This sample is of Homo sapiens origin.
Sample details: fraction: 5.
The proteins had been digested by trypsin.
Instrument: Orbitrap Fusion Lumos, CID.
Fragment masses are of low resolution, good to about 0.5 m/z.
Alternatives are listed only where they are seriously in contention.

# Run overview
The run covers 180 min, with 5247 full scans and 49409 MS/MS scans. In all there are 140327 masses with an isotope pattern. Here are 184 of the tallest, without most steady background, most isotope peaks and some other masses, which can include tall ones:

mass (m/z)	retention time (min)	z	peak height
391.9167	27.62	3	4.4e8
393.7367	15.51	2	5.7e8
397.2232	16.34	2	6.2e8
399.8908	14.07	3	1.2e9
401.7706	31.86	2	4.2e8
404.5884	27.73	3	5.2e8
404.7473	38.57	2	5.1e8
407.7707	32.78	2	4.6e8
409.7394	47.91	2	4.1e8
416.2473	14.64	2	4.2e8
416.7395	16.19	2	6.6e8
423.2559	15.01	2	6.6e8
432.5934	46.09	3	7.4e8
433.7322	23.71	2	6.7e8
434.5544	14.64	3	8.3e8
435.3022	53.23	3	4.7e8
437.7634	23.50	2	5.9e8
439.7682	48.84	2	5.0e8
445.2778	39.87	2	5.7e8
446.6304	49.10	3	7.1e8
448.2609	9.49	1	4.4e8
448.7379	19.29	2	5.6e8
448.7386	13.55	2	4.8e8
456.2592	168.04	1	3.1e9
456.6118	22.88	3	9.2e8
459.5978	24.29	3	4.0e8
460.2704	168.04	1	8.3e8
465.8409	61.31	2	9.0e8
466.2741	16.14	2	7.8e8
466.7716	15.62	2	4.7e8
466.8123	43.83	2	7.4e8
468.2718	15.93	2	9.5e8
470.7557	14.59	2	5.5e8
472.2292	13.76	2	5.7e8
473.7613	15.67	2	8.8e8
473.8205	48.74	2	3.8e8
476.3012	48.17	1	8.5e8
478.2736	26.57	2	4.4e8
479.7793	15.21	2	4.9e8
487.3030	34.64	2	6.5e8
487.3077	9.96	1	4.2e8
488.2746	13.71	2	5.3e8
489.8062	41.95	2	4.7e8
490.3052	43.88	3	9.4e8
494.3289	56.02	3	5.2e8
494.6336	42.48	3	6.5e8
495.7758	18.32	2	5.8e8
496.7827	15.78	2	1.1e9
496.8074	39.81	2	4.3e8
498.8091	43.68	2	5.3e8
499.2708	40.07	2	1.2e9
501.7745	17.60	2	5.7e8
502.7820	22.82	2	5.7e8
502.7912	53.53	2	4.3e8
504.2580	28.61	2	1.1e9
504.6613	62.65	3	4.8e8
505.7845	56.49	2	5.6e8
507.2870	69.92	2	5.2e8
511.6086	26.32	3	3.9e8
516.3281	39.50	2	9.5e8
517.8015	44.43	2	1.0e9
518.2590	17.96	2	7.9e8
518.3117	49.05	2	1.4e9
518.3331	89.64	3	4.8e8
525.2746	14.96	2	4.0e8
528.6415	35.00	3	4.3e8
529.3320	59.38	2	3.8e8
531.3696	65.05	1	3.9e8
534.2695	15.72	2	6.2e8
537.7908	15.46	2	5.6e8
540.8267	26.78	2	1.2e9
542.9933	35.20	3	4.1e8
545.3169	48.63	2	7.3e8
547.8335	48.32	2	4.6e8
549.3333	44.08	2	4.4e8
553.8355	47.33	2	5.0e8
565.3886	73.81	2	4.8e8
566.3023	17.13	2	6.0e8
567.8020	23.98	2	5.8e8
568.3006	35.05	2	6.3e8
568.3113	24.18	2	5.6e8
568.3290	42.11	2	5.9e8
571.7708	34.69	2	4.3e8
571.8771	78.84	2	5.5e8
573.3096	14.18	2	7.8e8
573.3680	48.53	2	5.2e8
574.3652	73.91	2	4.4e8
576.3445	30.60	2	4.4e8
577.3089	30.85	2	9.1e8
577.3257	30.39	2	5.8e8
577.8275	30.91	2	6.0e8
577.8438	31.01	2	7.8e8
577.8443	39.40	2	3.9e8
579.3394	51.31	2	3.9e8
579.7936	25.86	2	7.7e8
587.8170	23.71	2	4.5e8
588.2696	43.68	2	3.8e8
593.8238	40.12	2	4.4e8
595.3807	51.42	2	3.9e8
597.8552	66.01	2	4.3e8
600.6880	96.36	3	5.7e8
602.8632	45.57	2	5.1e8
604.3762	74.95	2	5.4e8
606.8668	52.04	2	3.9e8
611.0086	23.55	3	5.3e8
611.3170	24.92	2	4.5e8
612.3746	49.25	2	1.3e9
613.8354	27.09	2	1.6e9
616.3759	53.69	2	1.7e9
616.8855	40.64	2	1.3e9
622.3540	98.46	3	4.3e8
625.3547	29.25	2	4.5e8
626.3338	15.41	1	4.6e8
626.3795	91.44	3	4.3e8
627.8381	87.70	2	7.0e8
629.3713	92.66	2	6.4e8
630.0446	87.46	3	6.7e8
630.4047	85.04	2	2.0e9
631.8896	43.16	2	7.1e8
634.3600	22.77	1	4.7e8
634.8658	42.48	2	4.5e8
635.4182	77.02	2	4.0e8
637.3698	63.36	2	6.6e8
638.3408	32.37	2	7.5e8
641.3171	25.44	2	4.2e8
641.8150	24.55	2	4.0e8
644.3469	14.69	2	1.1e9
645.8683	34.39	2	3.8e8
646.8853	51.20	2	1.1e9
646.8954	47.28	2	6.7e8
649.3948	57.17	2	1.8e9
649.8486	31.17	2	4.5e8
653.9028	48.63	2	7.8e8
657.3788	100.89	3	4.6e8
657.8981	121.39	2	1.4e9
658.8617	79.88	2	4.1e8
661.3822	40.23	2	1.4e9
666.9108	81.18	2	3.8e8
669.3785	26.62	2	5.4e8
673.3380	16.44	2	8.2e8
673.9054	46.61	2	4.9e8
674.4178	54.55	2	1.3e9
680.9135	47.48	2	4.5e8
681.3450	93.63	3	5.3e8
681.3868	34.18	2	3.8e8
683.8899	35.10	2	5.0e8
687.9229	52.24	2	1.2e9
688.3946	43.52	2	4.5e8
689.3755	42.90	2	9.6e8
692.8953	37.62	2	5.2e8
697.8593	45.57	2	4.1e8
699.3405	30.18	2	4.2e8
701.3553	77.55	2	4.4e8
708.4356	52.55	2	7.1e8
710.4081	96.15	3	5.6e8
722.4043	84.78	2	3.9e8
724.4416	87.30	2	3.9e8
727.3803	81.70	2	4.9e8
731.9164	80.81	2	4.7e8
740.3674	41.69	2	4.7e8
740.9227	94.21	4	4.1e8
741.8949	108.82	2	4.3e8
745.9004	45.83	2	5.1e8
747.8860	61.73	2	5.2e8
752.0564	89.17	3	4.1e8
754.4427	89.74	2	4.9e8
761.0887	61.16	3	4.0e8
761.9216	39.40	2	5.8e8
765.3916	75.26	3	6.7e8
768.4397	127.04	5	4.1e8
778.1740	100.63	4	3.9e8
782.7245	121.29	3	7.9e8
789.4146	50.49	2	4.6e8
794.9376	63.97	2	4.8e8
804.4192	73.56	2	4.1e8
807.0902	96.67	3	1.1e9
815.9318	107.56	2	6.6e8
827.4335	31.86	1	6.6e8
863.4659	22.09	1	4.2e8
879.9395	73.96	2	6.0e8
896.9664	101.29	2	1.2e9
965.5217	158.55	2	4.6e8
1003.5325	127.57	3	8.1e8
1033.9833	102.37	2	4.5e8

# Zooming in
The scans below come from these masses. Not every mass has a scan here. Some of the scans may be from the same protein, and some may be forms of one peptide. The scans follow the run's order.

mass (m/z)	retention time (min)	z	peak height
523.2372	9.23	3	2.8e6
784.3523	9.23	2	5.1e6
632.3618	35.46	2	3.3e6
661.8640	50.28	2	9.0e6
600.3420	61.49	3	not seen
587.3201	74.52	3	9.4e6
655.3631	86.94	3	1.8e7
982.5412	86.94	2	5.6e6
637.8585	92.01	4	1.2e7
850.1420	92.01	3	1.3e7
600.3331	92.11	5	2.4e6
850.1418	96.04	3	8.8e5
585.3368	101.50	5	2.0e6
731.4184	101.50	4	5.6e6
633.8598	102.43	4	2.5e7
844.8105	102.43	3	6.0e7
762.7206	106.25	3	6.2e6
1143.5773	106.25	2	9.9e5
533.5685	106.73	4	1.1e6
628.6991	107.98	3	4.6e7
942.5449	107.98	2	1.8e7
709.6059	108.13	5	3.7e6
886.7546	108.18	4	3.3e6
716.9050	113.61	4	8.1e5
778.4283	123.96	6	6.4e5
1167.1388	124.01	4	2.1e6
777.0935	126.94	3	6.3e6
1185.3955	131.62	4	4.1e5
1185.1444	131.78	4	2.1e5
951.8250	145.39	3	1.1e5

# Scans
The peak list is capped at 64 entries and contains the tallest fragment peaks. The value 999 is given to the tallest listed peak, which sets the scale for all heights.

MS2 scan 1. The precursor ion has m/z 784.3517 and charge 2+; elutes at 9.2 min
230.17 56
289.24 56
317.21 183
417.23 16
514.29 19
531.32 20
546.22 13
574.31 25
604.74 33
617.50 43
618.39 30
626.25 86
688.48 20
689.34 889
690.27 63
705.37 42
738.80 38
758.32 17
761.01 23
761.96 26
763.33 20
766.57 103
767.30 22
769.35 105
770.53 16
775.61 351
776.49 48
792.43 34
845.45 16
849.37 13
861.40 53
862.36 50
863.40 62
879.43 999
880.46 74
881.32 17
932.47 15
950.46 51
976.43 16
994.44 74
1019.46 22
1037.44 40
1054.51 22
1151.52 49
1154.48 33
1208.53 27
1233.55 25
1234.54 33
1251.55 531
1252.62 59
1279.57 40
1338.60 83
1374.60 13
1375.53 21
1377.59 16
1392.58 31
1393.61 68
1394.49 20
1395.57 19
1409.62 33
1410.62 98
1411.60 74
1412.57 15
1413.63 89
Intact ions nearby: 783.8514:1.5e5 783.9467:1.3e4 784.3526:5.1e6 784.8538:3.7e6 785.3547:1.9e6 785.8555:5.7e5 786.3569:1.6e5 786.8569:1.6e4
Peptide: [+229.1629]-SPC[+57.0215]DSSSSNGANR, 99%
Protein: Ceramide synthase 5 (CERS5, Q8N5B7)
Identified fragments:
- 417.23: y4
- 531.32: y5
- 705.37: y7
- 792.43: y8
- 879.43: y9
- 994.44: y10
- 1154.48: y11
- 1251.55: y12
- 626.25: y12^2+
- 317.21: b1
- 574.31: b3
- 689.34: b4
- 863.40: b6
- 950.46: b7
- 1037.44: b8
- 1151.52: b9
- 1208.53: b10
- 1279.57: b11
- 1393.61: b12
- 861.40: y9-18
- 976.43: y10-18
- 1233.55: y12-18
- 1234.54: y12-17
- 932.47: b7-18
- 1019.46: b8-18
- 1375.53: b12-18
- 775.61: prec-18^2+
- 690.27: b4 M+1
- 880.46: y9 M+1
- 1252.62: y12 M+1
- 1394.49: b12 M+1

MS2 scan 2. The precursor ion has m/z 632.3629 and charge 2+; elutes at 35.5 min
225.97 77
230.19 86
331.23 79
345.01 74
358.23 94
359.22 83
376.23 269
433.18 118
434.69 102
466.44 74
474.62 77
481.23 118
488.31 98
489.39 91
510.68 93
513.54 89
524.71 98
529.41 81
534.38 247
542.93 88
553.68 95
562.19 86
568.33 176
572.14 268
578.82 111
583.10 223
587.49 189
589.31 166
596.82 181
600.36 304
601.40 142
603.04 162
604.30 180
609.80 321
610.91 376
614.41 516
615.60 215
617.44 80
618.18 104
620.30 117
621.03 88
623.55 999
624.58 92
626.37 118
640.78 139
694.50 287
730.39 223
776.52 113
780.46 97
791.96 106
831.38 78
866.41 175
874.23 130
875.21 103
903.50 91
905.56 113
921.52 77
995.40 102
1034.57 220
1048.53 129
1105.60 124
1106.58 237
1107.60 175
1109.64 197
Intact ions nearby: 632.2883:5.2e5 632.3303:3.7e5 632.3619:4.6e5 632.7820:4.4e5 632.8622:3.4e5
Peptide: [+229.1629]-EELETGK[+229.1629], 98%
Protein: Eukaryotic translation initiation factor 5B (EIF5B, O60841)
Identified fragments:
- 376.23: y1
- 433.18: y2
- 534.38: y3
- 776.52: y5
- 905.56: y6
- 488.31: b2
- 730.39: b4
- 831.38: b5
- 358.23: y1-18
- 331.23: a1
- 623.55: prec-18^2+

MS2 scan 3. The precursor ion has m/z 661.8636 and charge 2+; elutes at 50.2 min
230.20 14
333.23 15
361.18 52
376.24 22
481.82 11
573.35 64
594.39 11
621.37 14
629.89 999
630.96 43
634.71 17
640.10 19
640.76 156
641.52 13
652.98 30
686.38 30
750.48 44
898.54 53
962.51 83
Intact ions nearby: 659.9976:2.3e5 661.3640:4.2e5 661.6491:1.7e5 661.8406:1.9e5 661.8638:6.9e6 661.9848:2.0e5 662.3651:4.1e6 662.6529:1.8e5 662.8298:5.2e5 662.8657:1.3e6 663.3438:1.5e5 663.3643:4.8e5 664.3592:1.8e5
Peptide: [+229.1629]-MPDM[+15.9949]NIK[+229.1629], 90%
Protein: Neuroblast differentiation-associated protein AHNAK (AHNAK, Q09666)
Identified fragments:
- 376.24: y1
- 750.48: y4
- 962.51: y6
- 361.18: b1
- 573.35: b3
- 333.23: a1
- 652.98: prec-18^2+

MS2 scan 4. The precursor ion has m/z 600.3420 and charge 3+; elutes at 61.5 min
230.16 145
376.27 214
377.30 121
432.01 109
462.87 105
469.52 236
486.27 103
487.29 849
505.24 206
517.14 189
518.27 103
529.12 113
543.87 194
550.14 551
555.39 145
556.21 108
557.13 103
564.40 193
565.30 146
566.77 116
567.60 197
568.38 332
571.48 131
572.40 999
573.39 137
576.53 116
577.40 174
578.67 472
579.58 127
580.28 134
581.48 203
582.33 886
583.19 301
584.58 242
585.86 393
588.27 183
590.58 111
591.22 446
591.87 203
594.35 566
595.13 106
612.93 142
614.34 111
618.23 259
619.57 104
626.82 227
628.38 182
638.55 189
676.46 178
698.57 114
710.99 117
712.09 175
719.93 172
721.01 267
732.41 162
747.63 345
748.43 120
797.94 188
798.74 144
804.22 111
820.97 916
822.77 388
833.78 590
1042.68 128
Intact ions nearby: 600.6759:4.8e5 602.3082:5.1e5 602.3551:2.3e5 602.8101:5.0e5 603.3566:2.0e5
Peptide: [+229.1629]-SRVPPTVTNAVSWR, 99%
Protein: AP-1 complex subunit mu-2 (AP1M2, Q9Y6Q5)
Identified fragments:
- 732.41: y6
- 614.34: y11^2+
- 572.40: b3
- 591.22: b9^2+
- 626.82: b10^2+
- 676.46: b11^2+
- 719.93: b12^2+
- 555.39: b3-17
- 582.33: b9-18^2+
- 594.35: prec-18^3+
- 573.39: b3 M+1

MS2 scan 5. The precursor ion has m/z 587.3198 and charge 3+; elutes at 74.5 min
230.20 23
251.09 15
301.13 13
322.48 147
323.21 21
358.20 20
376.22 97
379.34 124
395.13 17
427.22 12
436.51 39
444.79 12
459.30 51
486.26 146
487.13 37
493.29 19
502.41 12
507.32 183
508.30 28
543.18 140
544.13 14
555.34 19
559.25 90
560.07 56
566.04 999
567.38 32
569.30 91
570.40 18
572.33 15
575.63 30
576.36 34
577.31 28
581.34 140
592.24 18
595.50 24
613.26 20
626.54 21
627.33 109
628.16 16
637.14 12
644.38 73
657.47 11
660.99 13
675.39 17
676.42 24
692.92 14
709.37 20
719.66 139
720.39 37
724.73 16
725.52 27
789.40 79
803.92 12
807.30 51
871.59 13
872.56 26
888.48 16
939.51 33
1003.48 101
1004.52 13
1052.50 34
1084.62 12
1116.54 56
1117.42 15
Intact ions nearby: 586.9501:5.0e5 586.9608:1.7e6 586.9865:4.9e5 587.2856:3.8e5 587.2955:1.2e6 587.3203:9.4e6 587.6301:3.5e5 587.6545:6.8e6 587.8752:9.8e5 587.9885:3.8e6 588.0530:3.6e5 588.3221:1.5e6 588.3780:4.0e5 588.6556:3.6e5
Peptide: [+229.1629]-ISM[+15.9949]PDVDLHMK[+229.1629], 99%
Protein: Neuroblast differentiation-associated protein AHNAK (AHNAK, Q09666)
Identified fragments:
- 376.22: y1
- 507.32: y2
- 644.38: y3
- 379.34: y4^2+
- 872.56: y5
- 486.26: y6^2+
- 577.31: b3
- 789.40: b5
- 888.48: b6
- 1003.48: b7
- 1116.54: b8
- 559.25: b8^2+ or b3-18
- 627.33: b9^2+ or y3-17
- 581.34: prec-18^3+
- 508.30: y2 M+1
- 1004.52: b7 M+1
- 1117.42: b8 M+1

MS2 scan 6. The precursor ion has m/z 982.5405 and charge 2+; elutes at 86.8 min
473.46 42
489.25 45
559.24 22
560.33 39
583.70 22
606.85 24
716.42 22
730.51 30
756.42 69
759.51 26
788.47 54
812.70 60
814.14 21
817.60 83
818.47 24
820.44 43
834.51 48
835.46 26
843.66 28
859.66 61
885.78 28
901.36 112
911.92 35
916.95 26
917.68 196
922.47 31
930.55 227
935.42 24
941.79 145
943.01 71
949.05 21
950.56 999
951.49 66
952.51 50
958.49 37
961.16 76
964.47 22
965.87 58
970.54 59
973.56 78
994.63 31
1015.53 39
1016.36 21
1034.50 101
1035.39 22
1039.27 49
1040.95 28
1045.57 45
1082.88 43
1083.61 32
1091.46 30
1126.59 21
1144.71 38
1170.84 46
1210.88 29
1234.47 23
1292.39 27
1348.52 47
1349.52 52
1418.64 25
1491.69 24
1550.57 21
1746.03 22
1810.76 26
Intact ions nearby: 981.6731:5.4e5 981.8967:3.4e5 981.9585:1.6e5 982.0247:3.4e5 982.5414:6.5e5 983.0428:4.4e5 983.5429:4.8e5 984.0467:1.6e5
Peptide: [+229.1629]-ISM[+15.9949]QDVDLSLGSPK[+229.1629], 99%
Protein: Neuroblast differentiation-associated protein AHNAK (AHNAK, Q09666)
Identified fragments:
- 473.46: y2
- 560.33: y3
- 730.51: y5
- 817.60: y6
- 930.55: y7
- 1045.57: y8
- 1144.71: y9
- 820.44: b5
- 1034.50: b7
- 1234.47: b9
- 1491.69: b12
- 1126.59: y9-18
- 559.24: b3-18
- 901.36: b6-18
- 973.56: prec-18^2+
- 818.47: y6 M+1
- 1035.39: b7 M+1

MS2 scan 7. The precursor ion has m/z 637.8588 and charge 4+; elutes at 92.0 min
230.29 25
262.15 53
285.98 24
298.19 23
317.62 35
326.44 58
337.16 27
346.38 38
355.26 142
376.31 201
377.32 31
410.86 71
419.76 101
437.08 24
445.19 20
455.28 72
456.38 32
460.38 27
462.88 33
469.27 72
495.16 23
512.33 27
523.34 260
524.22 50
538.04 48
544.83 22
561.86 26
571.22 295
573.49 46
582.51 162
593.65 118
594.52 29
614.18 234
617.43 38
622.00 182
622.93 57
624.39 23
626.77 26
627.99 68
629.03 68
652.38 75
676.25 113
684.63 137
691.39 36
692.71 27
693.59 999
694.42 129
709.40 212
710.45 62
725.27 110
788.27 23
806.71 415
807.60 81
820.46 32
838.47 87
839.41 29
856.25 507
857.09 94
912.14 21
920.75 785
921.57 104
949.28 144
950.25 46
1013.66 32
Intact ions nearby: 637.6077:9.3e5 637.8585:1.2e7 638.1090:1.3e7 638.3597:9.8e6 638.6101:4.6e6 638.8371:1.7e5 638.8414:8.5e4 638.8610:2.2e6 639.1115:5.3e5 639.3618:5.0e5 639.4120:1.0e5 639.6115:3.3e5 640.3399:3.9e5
Peptide: [+229.1629]-LK[+229.1629]GDVDVSLPEVEGEM[+15.9949]K[+229.1629], 99%
Protein: Neuroblast differentiation-associated protein AHNAK (AHNAK, Q09666)
Identified fragments:
- 376.31: y1
- 523.34: y2
- 262.15: y2^2+
- 652.38: y3
- 709.40: y4
- 355.26: y4^2+
- 838.47: y5
- 419.76: y5^2+
- 469.27: y6^2+
- 582.51: y8^2+
- 593.65: b7^2+
- 693.59: b9^2+
- 806.71: b11^2+
- 856.25: b12^2+
- 920.75: b13^2+
- 949.28: b14^2+
- 1013.66: b15^2+
- 691.39: y4-18
- 820.46: y5-18
- 684.63: b9-18^2+
- 377.32: y1 M+1
- 524.22: y2 M+1
- 710.45: y4 M+1
- 839.41: y5 M+1

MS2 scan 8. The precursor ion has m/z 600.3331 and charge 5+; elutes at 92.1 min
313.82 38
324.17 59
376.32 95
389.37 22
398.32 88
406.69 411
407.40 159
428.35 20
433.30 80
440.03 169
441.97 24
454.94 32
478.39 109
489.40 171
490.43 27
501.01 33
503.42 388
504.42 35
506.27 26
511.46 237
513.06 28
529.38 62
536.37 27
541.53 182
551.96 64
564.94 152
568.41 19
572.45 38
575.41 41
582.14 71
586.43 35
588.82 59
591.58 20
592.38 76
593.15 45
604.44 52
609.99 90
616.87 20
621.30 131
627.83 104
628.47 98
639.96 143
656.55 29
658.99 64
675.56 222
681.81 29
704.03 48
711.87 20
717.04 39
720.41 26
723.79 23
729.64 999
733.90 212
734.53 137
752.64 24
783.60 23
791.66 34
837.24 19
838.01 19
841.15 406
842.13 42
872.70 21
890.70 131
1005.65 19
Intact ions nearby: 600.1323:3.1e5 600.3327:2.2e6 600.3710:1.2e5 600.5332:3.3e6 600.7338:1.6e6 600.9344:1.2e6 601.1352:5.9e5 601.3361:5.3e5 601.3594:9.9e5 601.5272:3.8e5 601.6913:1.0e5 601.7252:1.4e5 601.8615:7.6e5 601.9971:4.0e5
Peptide: [+229.1629]-GPK[+229.1629]VDIDAPDVDVHGPDWHLK[+229.1629], 99%
Protein: Neuroblast differentiation-associated protein AHNAK (AHNAK, Q09666)
Identified fragments:
- 376.32: y1
- 489.40: y2
- 406.69: y4^2+
- 541.53: y7^2+
- 609.99: y8^2+
- 717.04: y10^2+
- 511.46: y11^3+
- 872.70: y13^2+
- 627.83: b8^2+
- 733.90: b10^2+
- 783.60: b11^2+
- 841.15: b12^2+
- 890.70: b13^2+
- 639.96: b14^3+
- 729.64: b17^3+
- 478.39: b5^2+ or y10^3+
- 490.43: y2 M+1

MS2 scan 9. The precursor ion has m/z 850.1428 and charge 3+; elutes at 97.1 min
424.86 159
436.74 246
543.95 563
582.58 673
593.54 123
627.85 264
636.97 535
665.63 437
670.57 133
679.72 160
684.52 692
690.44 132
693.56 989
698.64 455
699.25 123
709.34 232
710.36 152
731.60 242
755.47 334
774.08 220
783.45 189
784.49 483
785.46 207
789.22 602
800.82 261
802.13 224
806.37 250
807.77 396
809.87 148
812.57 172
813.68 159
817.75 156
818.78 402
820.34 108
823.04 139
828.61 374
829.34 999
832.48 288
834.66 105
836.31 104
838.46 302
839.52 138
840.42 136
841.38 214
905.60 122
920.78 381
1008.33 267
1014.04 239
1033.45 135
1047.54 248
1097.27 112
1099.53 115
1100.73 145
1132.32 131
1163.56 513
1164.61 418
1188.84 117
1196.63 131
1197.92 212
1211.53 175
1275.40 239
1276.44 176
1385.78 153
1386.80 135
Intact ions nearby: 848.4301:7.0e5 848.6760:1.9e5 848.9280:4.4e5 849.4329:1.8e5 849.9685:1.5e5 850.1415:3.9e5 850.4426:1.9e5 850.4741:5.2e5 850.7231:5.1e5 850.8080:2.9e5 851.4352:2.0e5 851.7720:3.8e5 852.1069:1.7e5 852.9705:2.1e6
The same neutral mass as scan 7, in a different charge state, but 5 min later. The peaks in common include that scan's b7^2+, b9^2+, b11^2+, b13^2+, b15^2+, y4, y5 and y8^2+.
Peptide: [+229.1629]-LK[+229.1629]GDVDVSLPEVEGEM[+15.9949]K[+229.1629], 99%
Protein: Neuroblast differentiation-associated protein AHNAK (AHNAK, Q09666)
Identified fragments:
- 709.34: y4
- 838.46: y5
- 1163.56: y8
- 582.58: y8^2+
- 789.22: y12^2+
- 436.74: b4^2+
- 543.95: b6^2+
- 593.54: b7^2+
- 636.97: b8^2+
- 1385.78: b9
- 693.56: b9^2+
- 806.37: b11^2+
- 920.78: b13^2+
- 1014.04: b15^2+
- 820.34: y5-18
- 627.85: b8-18^2+
- 684.52: b9-18^2+
- 839.52: y5 M+1
- 1164.61: y8 M+1
- 1386.80: b9 M+1

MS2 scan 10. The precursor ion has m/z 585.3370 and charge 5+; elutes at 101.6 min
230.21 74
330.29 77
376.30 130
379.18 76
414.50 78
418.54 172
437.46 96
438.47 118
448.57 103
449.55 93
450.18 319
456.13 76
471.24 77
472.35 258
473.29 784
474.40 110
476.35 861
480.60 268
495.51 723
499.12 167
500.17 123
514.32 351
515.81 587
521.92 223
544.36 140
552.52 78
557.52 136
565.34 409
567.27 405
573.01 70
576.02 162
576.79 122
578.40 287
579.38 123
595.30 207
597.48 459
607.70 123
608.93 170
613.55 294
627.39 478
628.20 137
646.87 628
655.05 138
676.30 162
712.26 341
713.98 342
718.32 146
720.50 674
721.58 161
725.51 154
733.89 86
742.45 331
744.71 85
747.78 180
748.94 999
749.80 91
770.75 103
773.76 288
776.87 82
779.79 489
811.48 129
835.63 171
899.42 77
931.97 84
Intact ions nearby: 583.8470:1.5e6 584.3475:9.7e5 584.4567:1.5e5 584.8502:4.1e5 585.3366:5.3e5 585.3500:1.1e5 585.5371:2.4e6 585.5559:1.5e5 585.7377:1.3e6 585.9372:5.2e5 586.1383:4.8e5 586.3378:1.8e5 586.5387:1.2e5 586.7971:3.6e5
Peptide: [+229.1629]-FSMPGFK[+229.1629]GEGPDGDVK[+229.1629]LPK[+229.1629], 99%
Protein: Neuroblast differentiation-associated protein AHNAK (AHNAK, Q09666)
Identified fragments:
- 376.30: y1
- 473.29: y2
- 472.35: y4^2+
- 521.92: y5^2+
- 713.98: y9^2+
- 476.35: y9^3+
- 742.45: y10^2+
- 495.51: y10^3+
- 835.63: y12^2+
- 557.52: y12^3+
- 744.71: y15^3+
- 595.30: b3
- 627.39: b7^2+
- 720.50: b9^2+
- 748.94: b10^2+
- 779.79: b16^3+
- 456.13: y2-17
- 931.97: b14-18^2+
- 567.27: a3
- 474.40: y2 M+1

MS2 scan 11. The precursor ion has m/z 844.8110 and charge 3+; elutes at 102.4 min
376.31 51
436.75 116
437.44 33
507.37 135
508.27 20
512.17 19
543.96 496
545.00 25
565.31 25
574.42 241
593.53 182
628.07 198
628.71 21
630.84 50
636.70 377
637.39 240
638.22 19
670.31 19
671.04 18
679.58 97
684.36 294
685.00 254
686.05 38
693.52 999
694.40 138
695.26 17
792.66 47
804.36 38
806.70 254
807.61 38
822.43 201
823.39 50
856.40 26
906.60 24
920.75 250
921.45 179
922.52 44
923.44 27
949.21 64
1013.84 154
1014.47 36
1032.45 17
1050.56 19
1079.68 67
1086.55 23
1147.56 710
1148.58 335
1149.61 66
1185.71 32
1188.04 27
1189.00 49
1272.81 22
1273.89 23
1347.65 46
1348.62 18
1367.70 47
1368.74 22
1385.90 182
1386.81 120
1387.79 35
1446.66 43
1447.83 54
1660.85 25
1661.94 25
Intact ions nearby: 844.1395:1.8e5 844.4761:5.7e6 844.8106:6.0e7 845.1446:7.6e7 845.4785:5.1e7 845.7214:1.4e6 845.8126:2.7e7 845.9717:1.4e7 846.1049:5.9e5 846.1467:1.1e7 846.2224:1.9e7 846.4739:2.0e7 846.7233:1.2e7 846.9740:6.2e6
Relative to scan 7, this peptide measures about 15.99 Da lighter. Shared peaks include that scan's b7^2+, b11^2+, b12^2+, b13^2+, b14^2+, b15^2+ and y1. Shifted by that mass, divided by the ion's charge: scan 7's y2 to 507.37, y5 to 822.43, y8^2+ to 574.42.
Peptide: [+229.1629]-LK[+229.1629]GDVDVSLPEVEGEMK[+229.1629], 99%
Protein: Neuroblast differentiation-associated protein AHNAK (AHNAK, Q09666)
Identified fragments:
- 376.31: y1
- 507.37: y2
- 822.43: y5
- 921.45: y6
- 1050.56: y7
- 1147.56: y8
- 574.42: y8^2+
- 630.84: y9^2+
- 1347.65: y10
- 1446.66: y11
- 1660.85: y13
- 436.75: b4^2+
- 543.96: b6^2+
- 1185.71: b7
- 593.53: b7^2+
- 1272.81: b8
- 1385.90: b9
- 806.70: b11^2+
- 856.40: b12^2+
- 920.75: b13^2+
- 949.21: b14^2+
- 1013.84: b15^2+
- 804.36: y5-18
- 565.31: y8-18^2+
- 628.07: b8-18^2+
- 684.36: b9-18^2+
- 636.70: y3 or b8^2+
- 693.52: y4 or b9^2+
- 508.27: y2 M+1
- 823.39: y5 M+1
- 922.52: y6 M+1
- 1148.58: y8 M+1
- 1348.62: y10 M+1
- 1386.81: b9 M+1
- 1661.94: y13 M+1

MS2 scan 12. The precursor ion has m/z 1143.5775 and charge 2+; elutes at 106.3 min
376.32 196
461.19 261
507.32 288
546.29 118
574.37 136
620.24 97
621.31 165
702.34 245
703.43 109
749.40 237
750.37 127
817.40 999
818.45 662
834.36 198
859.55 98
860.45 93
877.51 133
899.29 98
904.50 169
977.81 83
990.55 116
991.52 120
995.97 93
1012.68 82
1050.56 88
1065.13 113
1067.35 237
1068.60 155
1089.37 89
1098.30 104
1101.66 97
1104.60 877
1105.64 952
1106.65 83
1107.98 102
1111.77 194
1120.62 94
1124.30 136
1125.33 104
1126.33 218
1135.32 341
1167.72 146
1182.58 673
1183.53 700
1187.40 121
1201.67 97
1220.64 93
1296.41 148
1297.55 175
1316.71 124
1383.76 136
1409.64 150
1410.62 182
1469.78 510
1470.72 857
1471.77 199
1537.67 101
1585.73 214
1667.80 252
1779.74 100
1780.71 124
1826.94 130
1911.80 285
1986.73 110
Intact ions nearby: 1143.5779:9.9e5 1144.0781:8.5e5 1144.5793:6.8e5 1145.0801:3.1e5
Peptide: [+229.1629]-AC[+57.0215]LQDSYDNLQEIMK[+229.1629], 99%
Protein: Kinesin-like protein KIF15 (KIF15, Q9NS87)
Identified fragments:
- 376.32: y1
- 507.32: y2
- 620.24: y3
- 749.40: y4
- 877.51: y5
- 990.55: y6
- 1104.60: y7
- 1469.78: y10
- 461.19: b2
- 574.37: b3
- 702.34: b4
- 817.40: b5
- 904.50: b6
- 1067.35: b7
- 1182.58: b8
- 1409.64: b10
- 1537.67: b11
- 1779.74: b13
- 859.55: y5-18
- 1201.67: y8-18
- 1050.56: b7-17
- 546.29: a3
- 703.43: b4 M+1
- 750.37: y4 M+1
- 818.45: b5 M+1
- 1780.71: b13 M+1

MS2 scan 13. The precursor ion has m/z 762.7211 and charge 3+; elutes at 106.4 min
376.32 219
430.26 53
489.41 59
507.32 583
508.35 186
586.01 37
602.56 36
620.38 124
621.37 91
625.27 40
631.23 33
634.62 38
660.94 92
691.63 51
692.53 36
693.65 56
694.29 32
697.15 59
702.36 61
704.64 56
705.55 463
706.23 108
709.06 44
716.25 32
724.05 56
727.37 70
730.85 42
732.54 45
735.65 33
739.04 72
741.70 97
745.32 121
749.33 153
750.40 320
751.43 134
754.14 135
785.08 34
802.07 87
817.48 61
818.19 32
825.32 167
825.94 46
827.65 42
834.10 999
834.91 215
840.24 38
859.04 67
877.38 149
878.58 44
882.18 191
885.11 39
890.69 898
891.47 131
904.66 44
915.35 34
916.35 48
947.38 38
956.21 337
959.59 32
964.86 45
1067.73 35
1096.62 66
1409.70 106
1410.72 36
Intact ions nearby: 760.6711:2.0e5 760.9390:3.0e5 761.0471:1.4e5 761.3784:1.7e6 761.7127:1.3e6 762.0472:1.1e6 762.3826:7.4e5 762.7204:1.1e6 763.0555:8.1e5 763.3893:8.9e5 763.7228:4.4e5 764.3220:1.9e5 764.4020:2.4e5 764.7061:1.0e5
The same neutral mass as scan 12, at another charge and at about the same time. Recurring here: that scan's b4, b5, b10, y1, y2, y3, y4 and y5.
Peptide: [+229.1629]-AC[+57.0215]LQDSYDNLQEIMK[+229.1629], 99%
Protein: Kinesin-like protein KIF15 (KIF15, Q9NS87)
Identified fragments:
- 376.32: y1
- 507.32: y2
- 620.38: y3
- 749.33: y4
- 877.38: y5
- 735.65: y10^2+
- 702.36: b4
- 817.48: b5
- 1409.70: b10
- 705.55: b10^2+
- 834.10: b12^2+
- 890.69: b13^2+
- 956.21: b14^2+
- 825.32: b12-18^2+ or b12-17^2+
- 508.35: y2 M+1
- 1410.72: b10 M+1

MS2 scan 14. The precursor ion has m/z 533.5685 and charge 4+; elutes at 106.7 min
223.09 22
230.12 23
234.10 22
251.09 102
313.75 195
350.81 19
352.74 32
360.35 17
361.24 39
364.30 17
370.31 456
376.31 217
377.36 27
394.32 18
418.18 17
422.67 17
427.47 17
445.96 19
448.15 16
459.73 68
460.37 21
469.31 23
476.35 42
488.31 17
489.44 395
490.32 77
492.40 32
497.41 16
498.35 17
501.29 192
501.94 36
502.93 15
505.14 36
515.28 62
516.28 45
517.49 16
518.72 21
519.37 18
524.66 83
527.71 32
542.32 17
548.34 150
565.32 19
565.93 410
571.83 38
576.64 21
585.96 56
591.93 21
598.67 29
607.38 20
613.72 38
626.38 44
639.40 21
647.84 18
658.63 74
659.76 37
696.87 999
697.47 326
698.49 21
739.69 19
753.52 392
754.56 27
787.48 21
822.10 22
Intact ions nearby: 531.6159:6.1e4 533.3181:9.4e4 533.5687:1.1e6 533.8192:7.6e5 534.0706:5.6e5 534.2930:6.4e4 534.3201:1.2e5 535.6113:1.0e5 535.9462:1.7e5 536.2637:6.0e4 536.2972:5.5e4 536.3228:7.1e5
Peptide: [+229.1629]-K[+229.1629]ISMPDFDLHLK[+229.1629], 99%
Protein: Neuroblast differentiation-associated protein AHNAK (AHNAK, Q09666)
Identified fragments:
- 376.31: y1
- 489.44: y2
- 626.38: y3
- 313.75: y3^2+
- 370.31: y4^2+
- 501.29: y6^2+
- 787.48: b3
- 565.93: b6^2+
- 639.40: b7^2+
- 696.87: b8^2+
- 753.52: b9^2+
- 822.10: b10^2+
- 548.34: b10^3+
- 377.36: y1 M+1
- 490.32: y2 M+1

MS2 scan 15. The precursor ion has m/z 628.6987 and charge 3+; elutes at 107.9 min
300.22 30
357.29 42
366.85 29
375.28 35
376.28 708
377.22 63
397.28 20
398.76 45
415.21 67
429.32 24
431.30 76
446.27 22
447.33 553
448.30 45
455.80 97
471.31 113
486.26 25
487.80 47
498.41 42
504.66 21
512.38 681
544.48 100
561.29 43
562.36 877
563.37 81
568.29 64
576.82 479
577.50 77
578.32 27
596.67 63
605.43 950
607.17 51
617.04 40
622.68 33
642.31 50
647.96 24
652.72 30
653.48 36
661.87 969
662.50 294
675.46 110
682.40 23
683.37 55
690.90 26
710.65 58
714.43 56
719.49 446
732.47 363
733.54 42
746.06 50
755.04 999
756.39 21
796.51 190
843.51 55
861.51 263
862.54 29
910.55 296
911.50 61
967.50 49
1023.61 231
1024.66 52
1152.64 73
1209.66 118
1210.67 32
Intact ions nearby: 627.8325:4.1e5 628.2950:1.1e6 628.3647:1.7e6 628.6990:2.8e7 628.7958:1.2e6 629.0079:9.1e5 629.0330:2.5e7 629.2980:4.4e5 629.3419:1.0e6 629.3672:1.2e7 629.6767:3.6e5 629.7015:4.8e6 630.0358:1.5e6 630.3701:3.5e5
Peptide: [+229.1629]-LGAPDINIEGLDAK[+229.1629], 99%
Protein: Neuroblast differentiation-associated protein AHNAK (AHNAK, Q09666)
Identified fragments:
- 376.28: y1
- 447.33: y2
- 562.36: y3
- 675.46: y4
- 732.47: y5
- 861.51: y6
- 431.30: y6^2+
- 487.80: y7^2+
- 471.31: b3
- 683.37: b5
- 796.51: b6
- 910.55: b7
- 455.80: b7^2+
- 1023.61: b8
- 512.38: b8^2+
- 1152.64: b9
- 576.82: b9^2+
- 1209.66: b10
- 605.43: b10^2+
- 661.87: b11^2+
- 719.49: b12^2+
- 755.04: b13^2+
- 429.32: y2-18
- 714.43: y5-18
- 843.51: y6-18
- 544.48: y3-18 or y8^2+
- 377.22: y1 M+1
- 448.30: y2 M+1
- 563.37: y3 M+1
- 733.54: y5 M+1
- 862.54: y6 M+1
- 911.50: b7 M+1
- 1024.66: b8 M+1
- 1210.67: b10 M+1

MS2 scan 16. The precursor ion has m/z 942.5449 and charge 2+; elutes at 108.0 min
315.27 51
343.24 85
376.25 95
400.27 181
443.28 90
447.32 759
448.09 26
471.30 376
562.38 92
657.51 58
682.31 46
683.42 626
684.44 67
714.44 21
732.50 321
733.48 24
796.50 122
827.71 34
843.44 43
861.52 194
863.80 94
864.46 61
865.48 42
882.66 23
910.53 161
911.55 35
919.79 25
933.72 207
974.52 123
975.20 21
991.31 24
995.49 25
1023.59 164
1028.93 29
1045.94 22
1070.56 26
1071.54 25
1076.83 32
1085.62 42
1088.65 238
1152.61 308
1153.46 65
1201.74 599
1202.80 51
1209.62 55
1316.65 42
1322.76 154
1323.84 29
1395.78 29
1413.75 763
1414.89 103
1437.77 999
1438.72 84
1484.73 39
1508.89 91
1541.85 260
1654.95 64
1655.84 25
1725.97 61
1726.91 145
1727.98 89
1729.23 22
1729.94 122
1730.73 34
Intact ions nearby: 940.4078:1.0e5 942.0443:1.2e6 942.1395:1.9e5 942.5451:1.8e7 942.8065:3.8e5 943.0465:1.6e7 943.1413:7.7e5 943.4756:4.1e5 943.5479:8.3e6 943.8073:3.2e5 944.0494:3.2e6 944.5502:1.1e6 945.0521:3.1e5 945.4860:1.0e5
The same neutral mass as scan 15, in a different charge state and at about the same time. Recurring here: scan 15's b8, b9, b10, y1, y2, y3, y5 and y6.
Peptide: [+229.1629]-LGAPDINIEGLDAK[+229.1629], 99%
Protein: Neuroblast differentiation-associated protein AHNAK (AHNAK, Q09666)
Identified fragments:
- 376.25: y1
- 447.32: y2
- 562.38: y3
- 732.50: y5
- 861.52: y6
- 974.52: y7
- 1088.65: y8
- 1201.74: y9
- 1316.65: y10
- 1413.75: y11
- 1484.73: y12
- 1541.85: y13
- 343.24: b1
- 400.27: b2
- 471.30: b3
- 683.42: b5
- 796.50: b6
- 910.53: b7
- 1023.59: b8
- 1152.61: b9
- 1209.62: b10
- 1322.76: b11
- 1437.77: b12
- 1508.89: b13
- 657.51: y4-18
- 714.44: y5-18
- 843.44: y6-18
- 1070.56: y8-18
- 1395.78: y11-18
- 315.27: a1
- 443.28: a3
- 933.72: prec-18^2+
- 684.44: b5 M+1
- 733.48: y5 M+1
- 911.55: b7 M+1
- 1153.46: b9 M+1
- 1202.80: y9 M+1
- 1323.84: b11 M+1
- 1414.89: y11 M+1
- 1438.72: b12 M+1

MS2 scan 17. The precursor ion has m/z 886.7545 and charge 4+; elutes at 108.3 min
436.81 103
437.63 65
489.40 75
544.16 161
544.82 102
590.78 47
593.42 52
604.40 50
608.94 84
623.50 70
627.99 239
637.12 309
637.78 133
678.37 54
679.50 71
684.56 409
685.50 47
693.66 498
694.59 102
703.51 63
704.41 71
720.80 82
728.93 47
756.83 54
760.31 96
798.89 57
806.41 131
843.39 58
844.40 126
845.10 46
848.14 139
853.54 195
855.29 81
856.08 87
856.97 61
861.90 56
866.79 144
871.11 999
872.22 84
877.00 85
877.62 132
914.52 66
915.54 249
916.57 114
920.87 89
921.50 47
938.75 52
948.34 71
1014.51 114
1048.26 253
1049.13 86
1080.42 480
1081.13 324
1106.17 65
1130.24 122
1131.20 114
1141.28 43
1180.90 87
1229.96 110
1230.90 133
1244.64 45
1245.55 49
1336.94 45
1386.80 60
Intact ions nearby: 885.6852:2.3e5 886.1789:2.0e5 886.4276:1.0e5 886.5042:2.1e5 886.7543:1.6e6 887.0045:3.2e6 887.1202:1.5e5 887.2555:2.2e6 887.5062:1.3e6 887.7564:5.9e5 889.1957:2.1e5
Against scan 9, the neutral mass is about 995.58 Da heavier. Shared peaks include scan 9's b4^2+, b6^2+, b7^2+, b8^2+, b9^2+, b11^2+ and b13^2+. Shifted by that mass, divided by the ion's charge: that scan's y8^2+ to 1080.42 (y15^2+ here).
Peptide: [+229.1629]-LK[+229.1629]GDVDVSLPEVEGEM[+15.9949]K[+229.1629]VPDVDIK[+229.1629], 99%
Protein: Neuroblast differentiation-associated protein AHNAK (AHNAK, Q09666)
Identified fragments:
- 489.40: y2
- 604.40: y3
- 703.51: y4
- 915.54: y6
- 1014.51: y7
- 1080.42: y15^2+
- 1229.96: y18^2+
- 1336.94: y20^2+
- 436.81: b4^2+
- 544.16: b6^2+
- 593.42: b7^2+
- 637.12: b8^2+
- 693.66: b9^2+
- 806.41: b11^2+
- 856.08: b12^2+
- 920.87: b13^2+
- 916.57: y6 M+1

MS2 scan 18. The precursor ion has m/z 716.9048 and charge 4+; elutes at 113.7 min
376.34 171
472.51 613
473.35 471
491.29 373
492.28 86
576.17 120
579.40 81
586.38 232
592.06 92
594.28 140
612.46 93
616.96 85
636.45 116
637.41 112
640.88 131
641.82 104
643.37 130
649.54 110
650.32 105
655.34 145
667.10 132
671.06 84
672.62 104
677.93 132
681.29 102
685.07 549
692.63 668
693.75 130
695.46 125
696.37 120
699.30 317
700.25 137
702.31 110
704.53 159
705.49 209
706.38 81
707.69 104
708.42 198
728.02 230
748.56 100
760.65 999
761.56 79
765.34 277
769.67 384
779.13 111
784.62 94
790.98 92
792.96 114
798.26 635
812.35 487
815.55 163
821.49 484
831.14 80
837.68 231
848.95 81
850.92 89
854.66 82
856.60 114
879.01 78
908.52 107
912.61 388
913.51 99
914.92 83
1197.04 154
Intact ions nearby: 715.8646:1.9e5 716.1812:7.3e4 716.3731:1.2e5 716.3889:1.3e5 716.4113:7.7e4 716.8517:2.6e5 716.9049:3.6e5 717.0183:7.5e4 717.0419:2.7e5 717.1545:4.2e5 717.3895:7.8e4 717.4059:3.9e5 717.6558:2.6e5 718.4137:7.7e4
Peptide: [+229.1629]-VSVGAPDLSLEASEGS[+79.9663]IK[+229.1629]LPK[+229.1629], 99%
Protein: Neuroblast differentiation-associated protein AHNAK (AHNAK, Q09666)
Identified fragments:
- 376.34: y1
- 586.38: y3
- 472.51: y4^2+
- 612.46: y6^2+
- 705.49: y8^2+
- 848.95: y11^2+
- 765.34: y17^3+
- 643.37: b5
- 649.54: b11^2+
- 685.07: b12^2+
- 792.96: b14^2+
- 821.49: b15^2+
- 1197.04: b19^2+
- 812.35: b15-18^2+
- 912.61: b17-98^2+
- 692.63: prec-98^4+

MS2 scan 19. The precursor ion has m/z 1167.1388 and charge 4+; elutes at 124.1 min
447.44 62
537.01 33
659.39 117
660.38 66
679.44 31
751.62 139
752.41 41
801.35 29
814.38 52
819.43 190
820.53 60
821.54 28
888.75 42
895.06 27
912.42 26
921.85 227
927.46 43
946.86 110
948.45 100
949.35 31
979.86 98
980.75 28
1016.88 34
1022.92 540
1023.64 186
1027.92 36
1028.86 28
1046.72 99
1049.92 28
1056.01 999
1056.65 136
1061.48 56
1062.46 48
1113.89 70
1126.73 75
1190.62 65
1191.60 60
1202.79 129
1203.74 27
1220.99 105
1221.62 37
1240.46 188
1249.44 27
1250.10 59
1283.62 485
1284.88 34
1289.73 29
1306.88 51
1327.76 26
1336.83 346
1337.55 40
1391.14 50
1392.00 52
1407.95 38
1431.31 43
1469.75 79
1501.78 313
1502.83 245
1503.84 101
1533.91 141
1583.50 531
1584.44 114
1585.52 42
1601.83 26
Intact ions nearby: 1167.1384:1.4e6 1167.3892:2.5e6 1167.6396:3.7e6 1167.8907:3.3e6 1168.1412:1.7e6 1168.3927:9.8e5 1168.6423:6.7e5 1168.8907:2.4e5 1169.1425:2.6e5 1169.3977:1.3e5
Peptide: [+229.1629]-VK[+229.1629]GDVDVSVPK[+229.1629]LEGDLTGPSVGVEVPDVELEC[+57.0215]PDAK[+229.1629], 99%
Protein: Neuroblast differentiation-associated protein AHNAK (AHNAK, Q09666)
Identified fragments:
- 447.44: y2
- 659.39: y4
- 819.43: y5
- 948.45: y6
- 1061.48: y7
- 1190.62: y8
- 1289.73: y9
- 1501.78: y11
- 751.62: y11^2+
- 1306.88: y23^2+
- 537.01: b6^2+
- 679.44: b9^2+
- 1249.44: b18^2+
- 946.86: b22^3+
- 979.86: b23^3+
- 1022.92: b24^3+
- 1336.83: b32^3+
- 1056.01: b14^2+ or b25^3+
- 1220.99: b17^2+ or y21^2+
- 1240.46: b18-18^2+ or b30^3+
- 660.38: y4 M+1
- 820.53: y5 M+1
- 949.35: y6 M+1
- 1062.46: y7 M+1
- 1191.60: y8 M+1
- 1502.83: y11 M+1

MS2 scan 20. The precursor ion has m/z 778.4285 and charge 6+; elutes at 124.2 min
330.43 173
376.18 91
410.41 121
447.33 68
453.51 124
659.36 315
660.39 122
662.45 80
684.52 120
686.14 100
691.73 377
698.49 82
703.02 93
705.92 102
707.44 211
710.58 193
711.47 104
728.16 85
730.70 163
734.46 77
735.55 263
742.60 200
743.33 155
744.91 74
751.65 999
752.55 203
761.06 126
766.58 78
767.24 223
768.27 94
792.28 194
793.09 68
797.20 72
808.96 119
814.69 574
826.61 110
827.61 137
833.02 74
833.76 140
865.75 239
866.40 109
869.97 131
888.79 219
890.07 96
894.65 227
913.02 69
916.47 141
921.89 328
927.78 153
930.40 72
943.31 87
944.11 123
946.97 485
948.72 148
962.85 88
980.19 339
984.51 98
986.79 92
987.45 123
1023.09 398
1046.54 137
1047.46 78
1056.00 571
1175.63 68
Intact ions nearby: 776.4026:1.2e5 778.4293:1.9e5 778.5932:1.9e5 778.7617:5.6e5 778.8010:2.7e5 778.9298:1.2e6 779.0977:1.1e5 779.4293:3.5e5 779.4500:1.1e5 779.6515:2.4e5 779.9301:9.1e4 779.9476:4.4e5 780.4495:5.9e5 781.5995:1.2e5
Same neutral mass as scan 19, in a different charge state and at about the same time. The peaks in common include scan 19's b22^3+, y2, y4 and y11^2+.
Peptide: [+229.1629]-VK[+229.1629]GDVDVSVPK[+229.1629]LEGDLTGPSVGVEVPDVELEC[+57.0215]PDAK[+229.1629], 99%
Protein: Neuroblast differentiation-associated protein AHNAK (AHNAK, Q09666)
Identified fragments:
- 376.18: y1
- 447.33: y2
- 659.36: y4
- 330.43: y4^2+
- 410.41: y5^2+
- 703.02: y10^2+
- 751.65: y11^2+
- 743.33: b3
- 728.16: b10^2+
- 894.65: b20^3+
- 927.78: b21^3+
- 946.97: b22^3+
- 930.40: y6-18
- 865.75: b19^3+ or y13^2+
- 1056.00: b14^2+ or b25^3+
- 660.39: y4 M+1

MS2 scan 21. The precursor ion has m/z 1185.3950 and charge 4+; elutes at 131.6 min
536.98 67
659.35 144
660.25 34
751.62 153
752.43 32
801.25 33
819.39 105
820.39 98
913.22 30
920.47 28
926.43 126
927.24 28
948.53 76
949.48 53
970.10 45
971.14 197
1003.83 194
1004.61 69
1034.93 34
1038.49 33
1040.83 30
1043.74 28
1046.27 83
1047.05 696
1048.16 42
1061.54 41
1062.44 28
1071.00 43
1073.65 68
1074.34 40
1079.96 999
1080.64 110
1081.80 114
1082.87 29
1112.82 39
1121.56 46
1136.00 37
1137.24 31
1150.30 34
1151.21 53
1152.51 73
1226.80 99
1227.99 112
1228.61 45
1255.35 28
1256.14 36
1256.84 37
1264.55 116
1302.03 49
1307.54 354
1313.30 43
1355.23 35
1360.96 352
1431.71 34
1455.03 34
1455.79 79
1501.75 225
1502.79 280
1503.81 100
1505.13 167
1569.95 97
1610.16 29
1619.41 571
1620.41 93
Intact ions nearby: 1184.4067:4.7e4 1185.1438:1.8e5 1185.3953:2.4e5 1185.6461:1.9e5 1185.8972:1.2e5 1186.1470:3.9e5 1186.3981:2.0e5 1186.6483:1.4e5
Peptide: [+229.1629]-VK[+229.1629]GDVDVSLPK[+229.1629]LEGDLTGPSVDVEVPDVELEC[+57.0215]PDAK[+229.1629] with an M+1 precursor, 90%
Protein: Neuroblast differentiation-associated protein AHNAK (AHNAK, Q09666)
Identified fragments:
- 659.35: y4
- 819.39: y5
- 948.53: y6
- 1061.54: y7
- 1501.75: y11
- 751.62: y11^2+
- 1307.54: y22^2+
- 536.98: b6^2+
- 970.10: b12^2+
- 1227.99: b17^2+
- 1256.14: b18^2+
- 1505.13: b23^2+
- 1003.83: b23^3+
- 1047.05: b24^3+
- 1619.41: b25^2+
- 1079.96: b25^3+
- 660.25: y4 M+1
- 949.48: y6 M+1
- 1062.44: y7 M+1

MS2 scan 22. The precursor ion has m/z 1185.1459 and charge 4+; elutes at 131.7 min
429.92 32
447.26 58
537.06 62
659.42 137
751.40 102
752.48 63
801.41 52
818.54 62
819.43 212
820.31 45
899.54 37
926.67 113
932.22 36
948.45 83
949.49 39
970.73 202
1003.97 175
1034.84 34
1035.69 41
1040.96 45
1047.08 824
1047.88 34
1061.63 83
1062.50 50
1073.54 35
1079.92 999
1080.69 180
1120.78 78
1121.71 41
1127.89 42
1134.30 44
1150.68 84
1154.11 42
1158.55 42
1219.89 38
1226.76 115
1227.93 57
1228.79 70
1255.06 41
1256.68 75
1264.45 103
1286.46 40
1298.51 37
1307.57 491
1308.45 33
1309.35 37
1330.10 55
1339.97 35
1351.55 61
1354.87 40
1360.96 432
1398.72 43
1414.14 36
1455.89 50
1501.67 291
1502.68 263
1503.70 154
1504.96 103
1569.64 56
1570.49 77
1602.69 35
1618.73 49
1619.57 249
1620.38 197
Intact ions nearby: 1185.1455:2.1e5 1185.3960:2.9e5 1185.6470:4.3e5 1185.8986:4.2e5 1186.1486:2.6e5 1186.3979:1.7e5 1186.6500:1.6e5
Peptide: [+229.1629]-VK[+229.1629]GDVDVSLPK[+229.1629]LEGDLTGPSVDVEVPDVELEC[+57.0215]PDAK[+229.1629], 99%
Protein: Neuroblast differentiation-associated protein AHNAK (AHNAK, Q09666)
Identified fragments:
- 447.26: y2
- 659.42: y4
- 819.43: y5
- 948.45: y6
- 1061.63: y7
- 1501.67: y11
- 751.40: y11^2+
- 1307.57: y22^2+
- 429.92: b4^2+
- 1034.84: b13^2+
- 1120.78: b15^2+
- 1504.96: b23^2+
- 1003.97: b23^3+
- 1047.08: b24^3+
- 1079.92: b25^3+
- 1150.68: b27^3+
- 1226.76: b29^3+
- 1264.45: b30^3+
- 820.31: y5 M+1
- 949.49: y6 M+1
- 1062.50: y7 M+1
- 1502.68: y11 M+1

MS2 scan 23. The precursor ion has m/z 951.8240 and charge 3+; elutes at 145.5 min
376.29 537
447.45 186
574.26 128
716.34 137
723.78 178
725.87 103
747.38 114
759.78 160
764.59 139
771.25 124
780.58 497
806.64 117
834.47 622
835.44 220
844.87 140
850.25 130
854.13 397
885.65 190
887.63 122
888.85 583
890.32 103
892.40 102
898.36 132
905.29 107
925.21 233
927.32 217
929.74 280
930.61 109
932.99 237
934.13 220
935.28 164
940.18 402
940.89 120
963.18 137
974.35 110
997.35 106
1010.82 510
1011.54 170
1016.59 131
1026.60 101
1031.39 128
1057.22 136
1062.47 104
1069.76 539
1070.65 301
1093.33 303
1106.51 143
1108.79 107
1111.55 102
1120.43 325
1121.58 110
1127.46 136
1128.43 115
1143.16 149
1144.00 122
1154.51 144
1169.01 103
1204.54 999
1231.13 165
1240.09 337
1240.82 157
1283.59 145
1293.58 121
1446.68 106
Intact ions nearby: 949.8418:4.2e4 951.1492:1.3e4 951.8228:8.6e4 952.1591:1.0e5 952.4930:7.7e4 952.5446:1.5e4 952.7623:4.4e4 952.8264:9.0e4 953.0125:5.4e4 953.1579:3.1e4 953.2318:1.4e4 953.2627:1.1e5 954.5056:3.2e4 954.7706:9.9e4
Peptide: [+229.1629]-ALYYWNNEYIM[+15.9949]SLISDNAAK[+229.1629], 90%
Protein: Serine/threonine-protein phosphatase 2A 56 kDa regulatory subunit gamma isoform (PPP2R5C, Q13362)
Identified fragments:
- 376.29: y1
- 447.45: y2
- 747.38: y5
- 834.47: y6
- 1154.51: b7
- 1283.59: b8
- 1446.68: b9
- 780.58: b10^2+
- 854.13: b11^2+
- 1010.82: b14^2+
- 1111.55: b16^2+
- 1169.01: b17^2+
- 1204.54: b18^2+
- 1240.09: b19^2+
- 844.87: b11-18^2+
- 835.44: y6 M+1

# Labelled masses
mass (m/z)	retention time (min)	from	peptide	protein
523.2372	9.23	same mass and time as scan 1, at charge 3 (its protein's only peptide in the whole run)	[+229.1629]-SPC[+57.0215]DSSSSNGANR	CERS5 (rests on one peptide)
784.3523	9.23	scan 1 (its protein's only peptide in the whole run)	[+229.1629]-SPC[+57.0215]DSSSSNGANR	CERS5 (rests on one peptide)
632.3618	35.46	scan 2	[+229.1629]-EELETGK[+229.1629]	EIF5B
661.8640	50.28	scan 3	[+229.1629]-MPDM[+15.9949]NIK[+229.1629]	AHNAK
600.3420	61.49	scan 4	[+229.1629]-SRVPPTVTNAVSWR	AP1M2
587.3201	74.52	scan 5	[+229.1629]-ISM[+15.9949]PDVDLHMK[+229.1629]	AHNAK
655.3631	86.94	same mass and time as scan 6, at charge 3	[+229.1629]-ISM[+15.9949]QDVDLSLGSPK[+229.1629]	AHNAK
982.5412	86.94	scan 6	[+229.1629]-ISM[+15.9949]QDVDLSLGSPK[+229.1629]	AHNAK
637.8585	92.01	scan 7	[+229.1629]-LK[+229.1629]GDVDVSLPEVEGEM[+15.9949]K[+229.1629]	AHNAK
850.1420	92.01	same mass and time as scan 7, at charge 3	[+229.1629]-LK[+229.1629]GDVDVSLPEVEGEM[+15.9949]K[+229.1629]	AHNAK
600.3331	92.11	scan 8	[+229.1629]-GPK[+229.1629]VDIDAPDVDVHGPDWHLK[+229.1629]	AHNAK
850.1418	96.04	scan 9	[+229.1629]-LK[+229.1629]GDVDVSLPEVEGEM[+15.9949]K[+229.1629]	AHNAK
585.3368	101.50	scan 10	[+229.1629]-FSMPGFK[+229.1629]GEGPDGDVK[+229.1629]LPK[+229.1629]	AHNAK
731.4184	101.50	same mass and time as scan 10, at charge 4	[+229.1629]-FSMPGFK[+229.1629]GEGPDGDVK[+229.1629]LPK[+229.1629]	AHNAK
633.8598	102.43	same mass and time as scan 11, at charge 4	[+229.1629]-LK[+229.1629]GDVDVSLPEVEGEMK[+229.1629]	AHNAK
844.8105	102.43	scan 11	[+229.1629]-LK[+229.1629]GDVDVSLPEVEGEMK[+229.1629]	AHNAK
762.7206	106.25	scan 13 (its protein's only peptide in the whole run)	[+229.1629]-AC[+57.0215]LQDSYDNLQEIMK[+229.1629]	KIF15 (rests on one peptide)
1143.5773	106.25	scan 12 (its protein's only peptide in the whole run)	[+229.1629]-AC[+57.0215]LQDSYDNLQEIMK[+229.1629]	KIF15 (rests on one peptide)
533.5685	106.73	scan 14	[+229.1629]-K[+229.1629]ISMPDFDLHLK[+229.1629]	AHNAK
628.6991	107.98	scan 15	[+229.1629]-LGAPDINIEGLDAK[+229.1629]	AHNAK
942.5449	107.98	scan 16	[+229.1629]-LGAPDINIEGLDAK[+229.1629]	AHNAK
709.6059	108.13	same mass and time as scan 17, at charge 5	[+229.1629]-LK[+229.1629]GDVDVSLPEVEGEM[+15.9949]K[+229.1629]VPDVDIK[+229.1629]	AHNAK
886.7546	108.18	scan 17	[+229.1629]-LK[+229.1629]GDVDVSLPEVEGEM[+15.9949]K[+229.1629]VPDVDIK[+229.1629]	AHNAK
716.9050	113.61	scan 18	[+229.1629]-VSVGAPDLSLEASEGS[+79.9663]IK[+229.1629]LPK[+229.1629]	AHNAK
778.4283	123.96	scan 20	[+229.1629]-VK[+229.1629]GDVDVSVPK[+229.1629]LEGDLTGPSVGVEVPDVELEC[+57.0215]PDAK[+229.1629]	AHNAK
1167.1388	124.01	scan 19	[+229.1629]-VK[+229.1629]GDVDVSVPK[+229.1629]LEGDLTGPSVGVEVPDVELEC[+57.0215]PDAK[+229.1629]	AHNAK
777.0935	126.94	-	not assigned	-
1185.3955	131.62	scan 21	[+229.1629]-VK[+229.1629]GDVDVSLPK[+229.1629]LEGDLTGPSVDVEVPDVELEC[+57.0215]PDAK[+229.1629] with an M+1 precursor	AHNAK
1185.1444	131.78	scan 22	[+229.1629]-VK[+229.1629]GDVDVSLPK[+229.1629]LEGDLTGPSVDVEVPDVELEC[+57.0215]PDAK[+229.1629]	AHNAK
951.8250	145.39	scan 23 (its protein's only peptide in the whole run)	[+229.1629]-ALYYWNNEYIM[+15.9949]SLISDNAAK[+229.1629]	PPP2R5C (rests on one peptide)

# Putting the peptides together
- Scans 3, 5, 6, 7, 8, 9, 10, 11, 14, 15, 16, 17, 18, 19, 20, 21 and 22: 12 peptides of Neuroblast differentiation-associated protein AHNAK (AHNAK, Q09666). These scans cover residues 500-513, 728-748, 946-956, 1337-1360, 1936-1971, 2131-2166, 2578-2589, 2646-2664, 3533-3539, 5168-5181 and 5385-5405 of its 5890 residues.